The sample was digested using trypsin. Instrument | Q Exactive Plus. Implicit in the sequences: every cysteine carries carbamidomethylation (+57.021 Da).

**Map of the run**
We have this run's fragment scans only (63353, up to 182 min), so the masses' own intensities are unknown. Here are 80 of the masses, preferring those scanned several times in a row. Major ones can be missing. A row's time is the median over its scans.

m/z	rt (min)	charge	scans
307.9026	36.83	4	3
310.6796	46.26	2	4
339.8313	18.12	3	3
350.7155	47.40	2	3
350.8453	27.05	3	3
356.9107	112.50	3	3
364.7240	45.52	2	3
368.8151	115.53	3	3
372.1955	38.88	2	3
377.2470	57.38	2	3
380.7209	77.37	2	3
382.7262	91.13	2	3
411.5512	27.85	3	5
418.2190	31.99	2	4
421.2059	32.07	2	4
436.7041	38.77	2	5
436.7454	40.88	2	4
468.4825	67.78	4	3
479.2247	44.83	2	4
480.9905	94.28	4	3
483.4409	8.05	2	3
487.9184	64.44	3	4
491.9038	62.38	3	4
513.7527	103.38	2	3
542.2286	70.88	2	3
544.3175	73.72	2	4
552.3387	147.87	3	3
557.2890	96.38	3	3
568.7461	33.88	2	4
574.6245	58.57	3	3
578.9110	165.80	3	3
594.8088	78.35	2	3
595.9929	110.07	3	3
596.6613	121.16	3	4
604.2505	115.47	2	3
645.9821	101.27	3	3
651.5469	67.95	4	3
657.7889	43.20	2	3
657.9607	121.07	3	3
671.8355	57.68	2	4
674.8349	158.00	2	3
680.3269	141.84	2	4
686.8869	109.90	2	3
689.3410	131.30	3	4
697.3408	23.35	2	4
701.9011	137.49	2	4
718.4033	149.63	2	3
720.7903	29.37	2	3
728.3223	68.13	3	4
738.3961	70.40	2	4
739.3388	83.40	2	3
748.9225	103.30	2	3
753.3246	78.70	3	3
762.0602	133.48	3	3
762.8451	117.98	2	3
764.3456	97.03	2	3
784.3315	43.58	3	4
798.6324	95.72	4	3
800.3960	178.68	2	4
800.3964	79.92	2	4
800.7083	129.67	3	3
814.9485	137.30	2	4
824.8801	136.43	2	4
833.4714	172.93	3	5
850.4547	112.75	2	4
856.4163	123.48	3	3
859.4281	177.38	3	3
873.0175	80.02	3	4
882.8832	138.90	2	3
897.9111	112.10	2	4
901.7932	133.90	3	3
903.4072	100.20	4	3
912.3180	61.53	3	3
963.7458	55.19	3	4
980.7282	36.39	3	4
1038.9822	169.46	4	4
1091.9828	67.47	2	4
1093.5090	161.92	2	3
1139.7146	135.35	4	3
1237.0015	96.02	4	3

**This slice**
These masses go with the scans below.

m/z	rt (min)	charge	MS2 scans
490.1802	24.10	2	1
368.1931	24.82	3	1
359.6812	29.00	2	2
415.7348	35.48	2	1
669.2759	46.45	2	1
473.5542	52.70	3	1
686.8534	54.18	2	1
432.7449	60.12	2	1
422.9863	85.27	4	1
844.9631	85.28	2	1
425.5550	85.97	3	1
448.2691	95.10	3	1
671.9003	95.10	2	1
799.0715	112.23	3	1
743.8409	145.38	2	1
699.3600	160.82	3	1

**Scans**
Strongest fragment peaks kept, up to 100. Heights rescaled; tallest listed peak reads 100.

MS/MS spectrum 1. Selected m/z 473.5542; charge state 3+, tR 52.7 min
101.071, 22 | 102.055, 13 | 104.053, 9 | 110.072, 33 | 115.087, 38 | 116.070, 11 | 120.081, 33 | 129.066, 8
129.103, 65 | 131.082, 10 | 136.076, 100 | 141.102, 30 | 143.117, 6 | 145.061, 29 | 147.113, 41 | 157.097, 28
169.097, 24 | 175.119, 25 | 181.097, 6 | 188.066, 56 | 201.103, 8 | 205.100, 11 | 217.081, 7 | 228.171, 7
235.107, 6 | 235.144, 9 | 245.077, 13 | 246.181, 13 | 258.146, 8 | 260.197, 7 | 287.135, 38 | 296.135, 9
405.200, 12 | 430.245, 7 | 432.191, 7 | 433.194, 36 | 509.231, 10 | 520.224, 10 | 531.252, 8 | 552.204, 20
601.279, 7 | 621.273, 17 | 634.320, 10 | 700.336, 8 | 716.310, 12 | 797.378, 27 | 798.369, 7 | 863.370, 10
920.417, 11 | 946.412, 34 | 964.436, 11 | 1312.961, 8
Annotation:
mz,ion
147.113,y1 +K
405.200,y3 +EE
520.224,y4 +D
621.273,y5 +T
634.320,b5
797.378,b6 +Y
129.103,y1-H2O
258.146,y2-H2O
102.055,imm(E)
136.076,imm(Y)
Shortlist: {"KNIYDYTDEEK at M+1": "almost certain"}

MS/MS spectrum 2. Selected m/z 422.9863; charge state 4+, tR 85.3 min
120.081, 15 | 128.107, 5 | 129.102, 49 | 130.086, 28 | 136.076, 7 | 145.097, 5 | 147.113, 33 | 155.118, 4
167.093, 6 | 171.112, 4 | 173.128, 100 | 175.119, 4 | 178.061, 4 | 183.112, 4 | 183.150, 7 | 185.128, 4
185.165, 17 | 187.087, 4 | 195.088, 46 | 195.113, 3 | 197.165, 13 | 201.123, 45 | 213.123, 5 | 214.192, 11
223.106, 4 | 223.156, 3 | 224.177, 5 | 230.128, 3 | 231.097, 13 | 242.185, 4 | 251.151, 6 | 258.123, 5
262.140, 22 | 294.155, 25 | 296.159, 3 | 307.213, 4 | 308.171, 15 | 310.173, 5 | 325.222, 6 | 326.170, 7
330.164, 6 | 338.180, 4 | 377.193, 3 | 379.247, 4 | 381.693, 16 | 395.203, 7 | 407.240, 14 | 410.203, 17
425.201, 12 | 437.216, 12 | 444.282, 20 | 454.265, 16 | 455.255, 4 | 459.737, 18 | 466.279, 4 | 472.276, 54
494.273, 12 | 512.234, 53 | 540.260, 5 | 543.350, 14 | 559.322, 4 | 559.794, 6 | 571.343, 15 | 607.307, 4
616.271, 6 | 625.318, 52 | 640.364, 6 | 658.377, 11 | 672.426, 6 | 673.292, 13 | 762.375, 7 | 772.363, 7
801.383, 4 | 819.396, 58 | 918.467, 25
Annotation:
mz,ion
147.113,y1 +K
262.140,y2 +D
425.201,y3 +Y
512.234,y4 +S
625.318,y5 +L
762.375,y6 +H
381.693,y6^2
819.396,y7 +G
410.203,y7^2
918.467,y8 +V
459.737,y8^2
559.794,y10^2 +SL
242.185,b2 +KI
472.276,b4 +TE
571.343,b5 +V
658.377,b6 +S
129.102,y1-H2O
130.086,y1-NH3
607.307,y5-H2O
801.383,y7-H2O
224.177,b2-H2O
325.222,b3-H2O
454.265,b4-H2O
455.255,b4-NH3
640.364,b6-H2O
214.192,a2
444.282,a4
543.350,a5
167.093,int. GH-CO
173.128,int. SL-CO
183.112,int. SL-H2O
195.088,int. GH
201.123,int. SL
223.156,int. HL-CO
231.097,int. TE
251.151,int. HL
294.155,int. VGH
308.171,int. GHL
330.164,int. TEV
338.180,int. HLS
395.203,int. GHLS
407.240,int. LVGH
136.076,imm(Y)
Shortlist: {"KITEVSLVGHLSYDK": "almost certain"}

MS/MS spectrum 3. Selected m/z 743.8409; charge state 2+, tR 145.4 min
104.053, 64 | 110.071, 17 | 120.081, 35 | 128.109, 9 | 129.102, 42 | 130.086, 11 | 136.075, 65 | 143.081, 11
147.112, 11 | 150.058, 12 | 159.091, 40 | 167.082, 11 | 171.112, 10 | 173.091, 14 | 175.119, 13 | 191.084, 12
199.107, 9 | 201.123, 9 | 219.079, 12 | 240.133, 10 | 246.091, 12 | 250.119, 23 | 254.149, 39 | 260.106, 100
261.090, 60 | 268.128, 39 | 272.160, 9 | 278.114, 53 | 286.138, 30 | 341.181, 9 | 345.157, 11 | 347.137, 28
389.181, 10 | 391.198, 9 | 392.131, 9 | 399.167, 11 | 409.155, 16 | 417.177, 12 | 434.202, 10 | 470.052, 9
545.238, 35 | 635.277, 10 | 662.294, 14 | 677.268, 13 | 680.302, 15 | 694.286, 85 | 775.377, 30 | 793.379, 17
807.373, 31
Annotation:
mz,ion
150.058,y1 +M
278.114,y2 +Q
409.155,y3 +M
694.286,y6 +PTS
807.373,y7 +L
173.091,b2 +AT
272.160,b3 +V
680.302,b6 +MNY
793.379,b7 +L
260.106,y2-H2O
261.090,y2-NH3
392.131,y3-NH3
677.268,y6-NH3
254.149,b3-H2O
662.294,b6-H2O
775.377,b7-H2O
171.112,int. PT-CO
191.084,int. SM-CO
199.107,int. PT
201.123,int. TV
219.079,int. SM
246.091,int. MN
268.128,int. PTS-H2O
286.138,int. PTS
345.157,int. VMN
347.137,int. SMQ
391.198,int. NYL
417.177,int. PTSM
545.238,int. PTSMQ
104.053,imm(M)
136.075,imm(Y)
Shortlist: {"ATVMNYLPTSMQM": "almost certain"}

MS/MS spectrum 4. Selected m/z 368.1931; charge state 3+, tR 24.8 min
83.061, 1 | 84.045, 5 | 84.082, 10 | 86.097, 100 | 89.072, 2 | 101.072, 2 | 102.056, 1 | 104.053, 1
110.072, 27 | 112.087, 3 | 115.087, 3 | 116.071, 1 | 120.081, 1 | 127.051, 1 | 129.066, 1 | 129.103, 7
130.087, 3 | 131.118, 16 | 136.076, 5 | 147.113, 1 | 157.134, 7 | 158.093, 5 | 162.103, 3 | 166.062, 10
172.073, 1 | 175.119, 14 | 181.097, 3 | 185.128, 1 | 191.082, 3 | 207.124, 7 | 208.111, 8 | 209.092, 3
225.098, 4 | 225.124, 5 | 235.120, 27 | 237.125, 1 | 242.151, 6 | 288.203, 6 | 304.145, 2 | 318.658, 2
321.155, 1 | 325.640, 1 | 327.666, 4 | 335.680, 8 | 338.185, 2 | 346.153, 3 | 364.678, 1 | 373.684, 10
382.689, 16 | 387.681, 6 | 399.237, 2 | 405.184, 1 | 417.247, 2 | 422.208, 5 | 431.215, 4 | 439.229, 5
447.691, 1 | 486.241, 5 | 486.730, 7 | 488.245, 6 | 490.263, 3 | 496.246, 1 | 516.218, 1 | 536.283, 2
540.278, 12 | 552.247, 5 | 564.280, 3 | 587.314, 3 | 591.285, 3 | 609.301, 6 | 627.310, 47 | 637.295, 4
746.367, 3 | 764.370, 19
Annotation:
mz,ion
175.119,y1 +R
338.185,y2 +Y
439.229,y3 +T
540.278,y4 +T
627.310,y5 +S
764.370,y6 +H
382.689,y6^2
431.215,y7^2 +P
242.151,b2 +IQ
158.093,y1-NH3
321.155,y2-NH3
422.208,y3-NH3
609.301,y5-H2O
373.684,y6-H2O^2
486.241,y8-H2O^2
486.730,y8-NH3^2
225.124,b2-NH3
207.124,int. PH-CO
225.098,int. HS
235.120,int. PH
84.045,imm(Q-NH3)
86.097,imm(L/I)
101.072,imm(Q)
110.072,imm(H)
112.087,imm(R-NH3)
136.076,imm(Y)
Shortlist: {"IQPHSTTYR": "almost certain"}

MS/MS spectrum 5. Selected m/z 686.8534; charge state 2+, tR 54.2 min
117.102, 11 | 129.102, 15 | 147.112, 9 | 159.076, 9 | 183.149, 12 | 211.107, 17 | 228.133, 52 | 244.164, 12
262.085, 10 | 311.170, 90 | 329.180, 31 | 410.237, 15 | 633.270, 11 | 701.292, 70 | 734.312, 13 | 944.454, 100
Annotation:
mz,ion
147.112,y1 +K
244.164,y2 +P
633.270,y5 +CND
734.312,y6 +T
944.454,y8 +PL
228.133,b2 +VQ
329.180,b3 +T
129.102,y1-H2O
211.107,b2-NH3
311.170,b3-H2O
410.237,b4-H2O
262.085,int. TC
701.292,int. PLTCND
Shortlist: {"VQTVPLTCNDPK at M+1": "almost certain"}

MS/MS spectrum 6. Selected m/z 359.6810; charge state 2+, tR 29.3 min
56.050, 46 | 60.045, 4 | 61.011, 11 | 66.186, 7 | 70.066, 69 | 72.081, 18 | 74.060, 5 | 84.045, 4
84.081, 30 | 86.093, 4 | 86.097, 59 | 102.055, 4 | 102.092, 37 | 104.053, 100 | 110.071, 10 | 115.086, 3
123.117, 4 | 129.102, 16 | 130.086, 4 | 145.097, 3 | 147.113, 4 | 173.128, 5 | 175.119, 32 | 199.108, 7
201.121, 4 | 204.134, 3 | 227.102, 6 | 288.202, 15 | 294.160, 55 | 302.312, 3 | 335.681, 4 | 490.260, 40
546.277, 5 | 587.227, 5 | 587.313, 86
Annotation:
mz,ion
147.113,y1 +K
204.134,y2 +G
490.260,y5 +QGT
587.313,y6 +P
294.160,y6^2
129.102,y1-H2O
130.086,y1-NH3
70.066,imm(P)
74.060,imm(T)
84.045,imm(Q-NH3)
84.081,imm(K-NH3)
104.053,imm(M)
Shortlist: {"MPQGTGK": "about even"}

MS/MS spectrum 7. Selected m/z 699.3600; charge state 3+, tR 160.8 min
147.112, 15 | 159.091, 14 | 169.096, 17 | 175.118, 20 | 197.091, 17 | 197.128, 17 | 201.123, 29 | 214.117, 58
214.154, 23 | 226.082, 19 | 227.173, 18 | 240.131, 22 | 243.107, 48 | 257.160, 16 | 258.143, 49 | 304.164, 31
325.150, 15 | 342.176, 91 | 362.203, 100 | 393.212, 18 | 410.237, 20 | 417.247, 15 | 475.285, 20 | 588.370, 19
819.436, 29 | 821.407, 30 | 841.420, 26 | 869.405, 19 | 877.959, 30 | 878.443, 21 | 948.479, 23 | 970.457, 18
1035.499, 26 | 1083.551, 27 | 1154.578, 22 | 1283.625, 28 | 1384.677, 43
Annotation:
mz,ion
147.112,y1 +K
362.203,y3 +SQ
475.285,y4 +L
588.370,y5 +L
819.436,y7 +AC
970.457,y8 +E(+21.98)
1083.551,y9 +I
1154.578,y10 +A
1283.625,y11 +E
1384.677,y12 +T
821.407,y15^2 +GSI
877.959,y16^2 +I
214.117,b2 +VN
342.176,b3 +Q
257.160,y2-H2O
258.143,y2-NH3
197.091,b2-NH3
325.150,b3-NH3
201.123,int. SI
227.173,int. LL
243.107,int. NQ
Shortlist: {"VNQIGSITEAIEACLLSQK plus a sodium ion in place of a proton (+21.982 Da), site not determined": "highly likely"}

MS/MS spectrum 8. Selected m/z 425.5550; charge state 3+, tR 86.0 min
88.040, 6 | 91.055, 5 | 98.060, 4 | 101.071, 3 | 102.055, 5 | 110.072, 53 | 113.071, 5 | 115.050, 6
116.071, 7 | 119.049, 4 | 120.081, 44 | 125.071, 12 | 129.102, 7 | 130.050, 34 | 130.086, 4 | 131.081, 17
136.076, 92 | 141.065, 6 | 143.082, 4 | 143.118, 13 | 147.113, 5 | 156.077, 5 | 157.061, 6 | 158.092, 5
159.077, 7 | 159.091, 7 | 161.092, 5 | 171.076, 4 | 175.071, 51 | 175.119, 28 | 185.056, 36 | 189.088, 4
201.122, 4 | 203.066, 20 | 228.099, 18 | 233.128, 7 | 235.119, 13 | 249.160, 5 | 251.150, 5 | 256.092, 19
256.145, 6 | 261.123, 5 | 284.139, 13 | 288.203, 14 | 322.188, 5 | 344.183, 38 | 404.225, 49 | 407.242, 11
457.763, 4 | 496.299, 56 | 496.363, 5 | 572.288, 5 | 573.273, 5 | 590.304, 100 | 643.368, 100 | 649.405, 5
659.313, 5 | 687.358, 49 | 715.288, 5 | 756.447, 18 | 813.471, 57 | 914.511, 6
Annotation:
mz,ion
175.119,y1 +R
288.203,y2 +I
496.299,y4 +AH
643.368,y5 +F
322.188,y5^2
756.447,y6 +L
813.471,y7 +G
407.242,y7^2
914.511,y8 +T
457.763,y8^2
203.066,b2 +DS
158.092,y1-NH3
185.056,b2-H2O
256.092,b3-H2O
88.040,a1
175.071,a2
131.081,int. SA-CO
141.065,int. SA-H2O
159.077,int. SA
161.092,int. ST-CO
171.076,int. ST-H2O
189.088,int. ST
251.150,int. HI
110.072,imm(H)
120.081,imm(F)
Shortlist: {"DSASTGLFAHIR": "almost certain"}

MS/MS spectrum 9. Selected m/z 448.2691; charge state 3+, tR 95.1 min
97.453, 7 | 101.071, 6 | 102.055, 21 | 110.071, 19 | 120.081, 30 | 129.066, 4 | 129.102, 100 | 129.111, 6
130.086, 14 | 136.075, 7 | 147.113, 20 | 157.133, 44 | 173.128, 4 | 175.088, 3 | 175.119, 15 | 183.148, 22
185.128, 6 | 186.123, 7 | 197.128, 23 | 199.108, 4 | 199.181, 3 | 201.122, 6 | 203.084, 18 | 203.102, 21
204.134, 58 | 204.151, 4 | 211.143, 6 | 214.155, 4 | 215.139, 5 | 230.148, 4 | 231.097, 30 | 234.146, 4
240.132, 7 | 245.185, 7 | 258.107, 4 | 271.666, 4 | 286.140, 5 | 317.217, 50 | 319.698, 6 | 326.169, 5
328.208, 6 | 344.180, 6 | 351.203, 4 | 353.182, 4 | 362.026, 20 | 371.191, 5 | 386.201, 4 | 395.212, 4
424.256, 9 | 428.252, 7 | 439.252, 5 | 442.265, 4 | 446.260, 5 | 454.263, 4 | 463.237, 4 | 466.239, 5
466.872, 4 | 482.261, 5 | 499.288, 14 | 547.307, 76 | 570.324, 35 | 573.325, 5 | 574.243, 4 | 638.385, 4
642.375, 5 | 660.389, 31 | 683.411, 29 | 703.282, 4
Annotation:
mz,ion
147.113,y1 +K
204.134,y2 +G
317.217,y3 +L
446.260,y4 +E
547.307,y5 +T
660.389,y6 +L
185.128,b2 +AL
442.265,b4 +KE
570.324,b5 +Q
683.411,b6 +L
129.102,y1-H2O
130.086,y1-NH3
186.123,y2-H2O
428.252,y4-H2O
642.375,y6-H2O
424.256,b4-H2O
157.133,a2
197.128,int. LT-H2O
203.102,int. TE-CO
215.139,int. LT
231.097,int. TE
258.107,int. EQ
326.169,int. LTE-H2O
344.180,int. LTE
353.182,int. EQL-H2O
371.191,int. EQL
386.201,int. KEQ
499.288,int. LKEQ
101.071,imm(Q)
102.055,imm(E)
Shortlist: {"ALKEQLLTELGK": "almost certain"}

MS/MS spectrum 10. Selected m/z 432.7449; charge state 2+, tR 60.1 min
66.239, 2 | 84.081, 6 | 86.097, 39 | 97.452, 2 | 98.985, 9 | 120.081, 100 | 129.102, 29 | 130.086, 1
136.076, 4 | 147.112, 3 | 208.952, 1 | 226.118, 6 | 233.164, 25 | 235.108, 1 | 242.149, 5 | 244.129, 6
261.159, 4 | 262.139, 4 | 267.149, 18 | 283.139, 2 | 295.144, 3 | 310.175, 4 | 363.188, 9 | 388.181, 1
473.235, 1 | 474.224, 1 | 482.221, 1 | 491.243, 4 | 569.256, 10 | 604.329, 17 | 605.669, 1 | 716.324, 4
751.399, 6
Annotation:
mz,ion
147.112,y1 +K
262.139,y2 +D
363.188,y3 +T
491.243,y4 +Q
604.329,y5 +I
751.399,y6 +F
261.159,b2 +LF
129.102,y1-H2O
130.086,y1-NH3
244.129,y2-H2O
473.235,y4-H2O
474.224,y4-NH3
233.164,a2
242.149,int. IQ
84.081,imm(K-NH3)
86.097,imm(L/I)
120.081,imm(F)
Shortlist: {"LFIQTDK": "almost certain"}

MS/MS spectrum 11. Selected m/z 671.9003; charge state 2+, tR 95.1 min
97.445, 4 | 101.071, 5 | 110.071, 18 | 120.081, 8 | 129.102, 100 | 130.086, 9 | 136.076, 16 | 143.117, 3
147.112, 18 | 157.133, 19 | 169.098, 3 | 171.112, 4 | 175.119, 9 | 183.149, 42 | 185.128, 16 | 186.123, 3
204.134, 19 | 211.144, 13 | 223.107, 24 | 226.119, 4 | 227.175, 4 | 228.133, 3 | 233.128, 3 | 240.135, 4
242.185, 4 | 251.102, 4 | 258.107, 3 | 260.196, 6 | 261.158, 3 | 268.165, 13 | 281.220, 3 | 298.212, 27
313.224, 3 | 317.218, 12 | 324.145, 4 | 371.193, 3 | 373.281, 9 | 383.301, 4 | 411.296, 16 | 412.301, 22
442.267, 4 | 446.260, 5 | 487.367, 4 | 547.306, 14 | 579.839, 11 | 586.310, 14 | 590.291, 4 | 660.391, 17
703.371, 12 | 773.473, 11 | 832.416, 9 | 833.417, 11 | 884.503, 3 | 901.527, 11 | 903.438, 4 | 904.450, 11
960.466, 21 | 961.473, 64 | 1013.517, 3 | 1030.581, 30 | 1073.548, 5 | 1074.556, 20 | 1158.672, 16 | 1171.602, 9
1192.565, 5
The same neutral mass as scan 9, at another charge and at about the same time. The peaks in common include scan 9's b2, b4, y1, y2, y3, y4, y5 and y6.
Annotation:
mz,ion
147.112,y1 +K
204.134,y2 +G
317.218,y3 +L
446.260,y4 +E
547.306,y5 +T
660.391,y6 +L
773.473,y7 +L
901.527,y8 +Q
1030.581,y9 +E
1158.672,y10 +K
579.839,y10^2
185.128,b2 +AL
313.224,b3 +K
442.267,b4 +E
129.102,y1-H2O
130.086,y1-NH3
186.123,y2-H2O
884.503,y8-NH3
157.133,a2
371.193,int. EQL
101.071,imm(Q)
Shortlist: {"ALKEQLLTELGK": "almost certain"}

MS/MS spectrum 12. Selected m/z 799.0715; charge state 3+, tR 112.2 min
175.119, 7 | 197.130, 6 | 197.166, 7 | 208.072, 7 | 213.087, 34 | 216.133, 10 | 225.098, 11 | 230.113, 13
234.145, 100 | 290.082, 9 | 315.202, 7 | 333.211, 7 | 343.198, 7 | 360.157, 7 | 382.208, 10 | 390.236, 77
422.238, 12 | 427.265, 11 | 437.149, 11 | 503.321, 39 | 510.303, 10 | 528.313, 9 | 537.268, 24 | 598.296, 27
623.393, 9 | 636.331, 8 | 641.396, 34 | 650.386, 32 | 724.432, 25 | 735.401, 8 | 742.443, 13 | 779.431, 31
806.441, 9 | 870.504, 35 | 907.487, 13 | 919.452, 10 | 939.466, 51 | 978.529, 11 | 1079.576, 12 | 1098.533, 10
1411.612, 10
Annotation:
mz,ion
234.145,y2 +SK
333.211,y3 +V
390.236,y4 +G
503.321,y5 +L
650.386,y6 +F
779.431,y7 +E
939.466,y8 +C
1411.612,y12
427.265,b4
528.313,b5 +T
641.396,b6 +L
742.443,b7 +T
870.504,b8 +Q
216.133,y2-H2O
315.202,y3-H2O
510.303,b5-H2O
623.393,b6-H2O
724.432,b7-H2O
230.113,int. TQ
290.082,int. CE
343.198,int. LTQ
437.149,int. CEF
Shortlist: {"KLNATLTQLDDNQCEFLGVSK at M+1": "almost certain"}

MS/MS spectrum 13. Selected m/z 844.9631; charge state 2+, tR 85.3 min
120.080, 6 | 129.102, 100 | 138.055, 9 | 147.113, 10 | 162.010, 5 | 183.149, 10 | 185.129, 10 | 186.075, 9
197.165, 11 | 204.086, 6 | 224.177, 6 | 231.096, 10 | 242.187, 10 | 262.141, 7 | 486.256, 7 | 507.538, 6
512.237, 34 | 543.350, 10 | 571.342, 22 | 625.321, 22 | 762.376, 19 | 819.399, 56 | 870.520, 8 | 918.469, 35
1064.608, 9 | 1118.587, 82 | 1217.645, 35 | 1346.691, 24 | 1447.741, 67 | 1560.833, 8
Same neutral mass as scan 2, at another charge and at about the same time. Shared peaks include scan 2's b5, y1, y2, y4, y5, y6, y7 and y8.
Annotation:
mz,ion
147.113,y1 +K
262.141,y2 +D
512.237,y4 +SY
625.321,y5 +L
762.376,y6 +H
819.399,y7 +G
918.469,y8 +V
1118.587,y10 +SL
1217.645,y11 +V
1346.691,y12 +E
1447.741,y13 +T
1560.833,y14 +I
242.187,b2 +KI
571.342,b5 +TEV
870.520,b8 +SLV
1064.608,b10 +GH
129.102,y1-H2O
224.177,b2-H2O
543.350,a5
231.096,int. TE
Shortlist: {"KITEVSLVGHLSYDK": "almost certain"}

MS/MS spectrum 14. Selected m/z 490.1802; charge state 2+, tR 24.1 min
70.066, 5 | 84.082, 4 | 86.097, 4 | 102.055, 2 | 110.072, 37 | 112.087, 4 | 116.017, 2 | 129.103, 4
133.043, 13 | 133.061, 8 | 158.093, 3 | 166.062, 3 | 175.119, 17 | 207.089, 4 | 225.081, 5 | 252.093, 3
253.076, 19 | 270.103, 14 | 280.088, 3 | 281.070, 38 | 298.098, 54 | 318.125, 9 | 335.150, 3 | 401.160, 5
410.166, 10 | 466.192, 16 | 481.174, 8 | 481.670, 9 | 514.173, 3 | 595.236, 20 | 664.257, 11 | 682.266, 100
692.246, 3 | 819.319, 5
Annotation:
mz,ion
175.119,y1 +R
335.150,y2 +C
466.192,y3 +M
595.236,y4 +E
682.266,y5 +S
819.319,y6 +H
410.166,y6^2
298.098,b2 +CH
514.173,b4 +SE
158.093,y1-NH3
318.125,y2-NH3
664.257,y5-H2O
401.160,y6-H2O^2
280.088,b2-H2O
133.043,a1
270.103,a2
481.174,prec-H2O^2
481.670,prec-NH3^2
102.055,imm(E)
110.072,imm(H)
112.087,imm(R-NH3)
Shortlist: {"CHSEMCR": "almost certain"}

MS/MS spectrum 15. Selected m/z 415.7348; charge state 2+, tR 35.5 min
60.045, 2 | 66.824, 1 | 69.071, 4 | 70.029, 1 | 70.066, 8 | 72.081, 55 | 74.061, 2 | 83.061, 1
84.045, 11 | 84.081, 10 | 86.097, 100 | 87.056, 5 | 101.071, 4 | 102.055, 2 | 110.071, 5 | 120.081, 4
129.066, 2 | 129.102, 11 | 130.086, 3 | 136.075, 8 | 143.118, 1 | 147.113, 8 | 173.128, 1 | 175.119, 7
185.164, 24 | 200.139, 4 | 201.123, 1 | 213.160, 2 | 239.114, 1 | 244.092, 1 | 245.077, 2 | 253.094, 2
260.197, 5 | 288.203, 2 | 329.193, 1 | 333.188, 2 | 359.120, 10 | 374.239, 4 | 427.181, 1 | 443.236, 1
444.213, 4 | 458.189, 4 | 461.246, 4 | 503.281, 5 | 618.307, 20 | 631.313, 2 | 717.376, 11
Annotation:
mz,ion
147.113,y1 +K
260.197,y2 +I
374.239,y3 +N
503.281,y4 +E
618.307,y5 +D
717.376,y6 +V
213.160,b2 +IV
129.102,y1-H2O
130.086,y1-NH3
185.164,a2
244.092,int. EN
245.077,int. DE
359.120,int. DEN
458.189,int. VDEN
72.081,imm(V)
84.045,imm(E-H2O)
84.081,imm(K-NH3)
86.097,imm(L/I)
87.056,imm(N)
102.055,imm(E)
Shortlist: {"IVDENIK": "almost certain"}

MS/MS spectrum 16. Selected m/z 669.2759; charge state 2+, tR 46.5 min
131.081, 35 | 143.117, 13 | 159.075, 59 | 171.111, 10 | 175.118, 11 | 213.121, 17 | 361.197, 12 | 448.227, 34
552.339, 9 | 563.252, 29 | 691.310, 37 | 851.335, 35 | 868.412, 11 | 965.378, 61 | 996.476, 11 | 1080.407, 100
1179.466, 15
Annotation:
mz,ion
175.118,y1 +R
361.197,y2 +W
448.227,y3 +S
563.252,y4 +D
691.310,y5 +Q
851.335,y6 +C
965.378,y7 +N
1080.407,y8 +D
1179.466,y9 +V
159.075,b2 +SA
131.081,a2
143.117,int. AV-CO
171.111,int. AV
Shortlist: {"SAVDNCQDSWR": "highly likely"}

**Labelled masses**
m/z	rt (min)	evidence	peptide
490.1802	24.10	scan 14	CHSEMCR
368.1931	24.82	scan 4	IQPHSTTYR
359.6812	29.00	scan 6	MPQGTGK (uncertain)
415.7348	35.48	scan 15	IVDENIK
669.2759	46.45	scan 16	SAVDNCQDSWR
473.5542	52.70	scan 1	KNIYDYTDEEK at M+1
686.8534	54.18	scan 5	VQTVPLTCNDPK at M+1
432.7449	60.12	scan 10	LFIQTDK
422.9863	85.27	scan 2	KITEVSLVGHLSYDK
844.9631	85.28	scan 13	KITEVSLVGHLSYDK
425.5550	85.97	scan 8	DSASTGLFAHIR
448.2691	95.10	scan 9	ALKEQLLTELGK
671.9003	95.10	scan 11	ALKEQLLTELGK
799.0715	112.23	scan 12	KLNATLTQLDDNQCEFLGVSK at M+1
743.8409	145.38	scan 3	ATVMNYLPTSMQM
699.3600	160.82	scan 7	VNQIGSITEAIEACLLSQK with a sodium ion in place of a proton (+21.982 Da); the site is not settled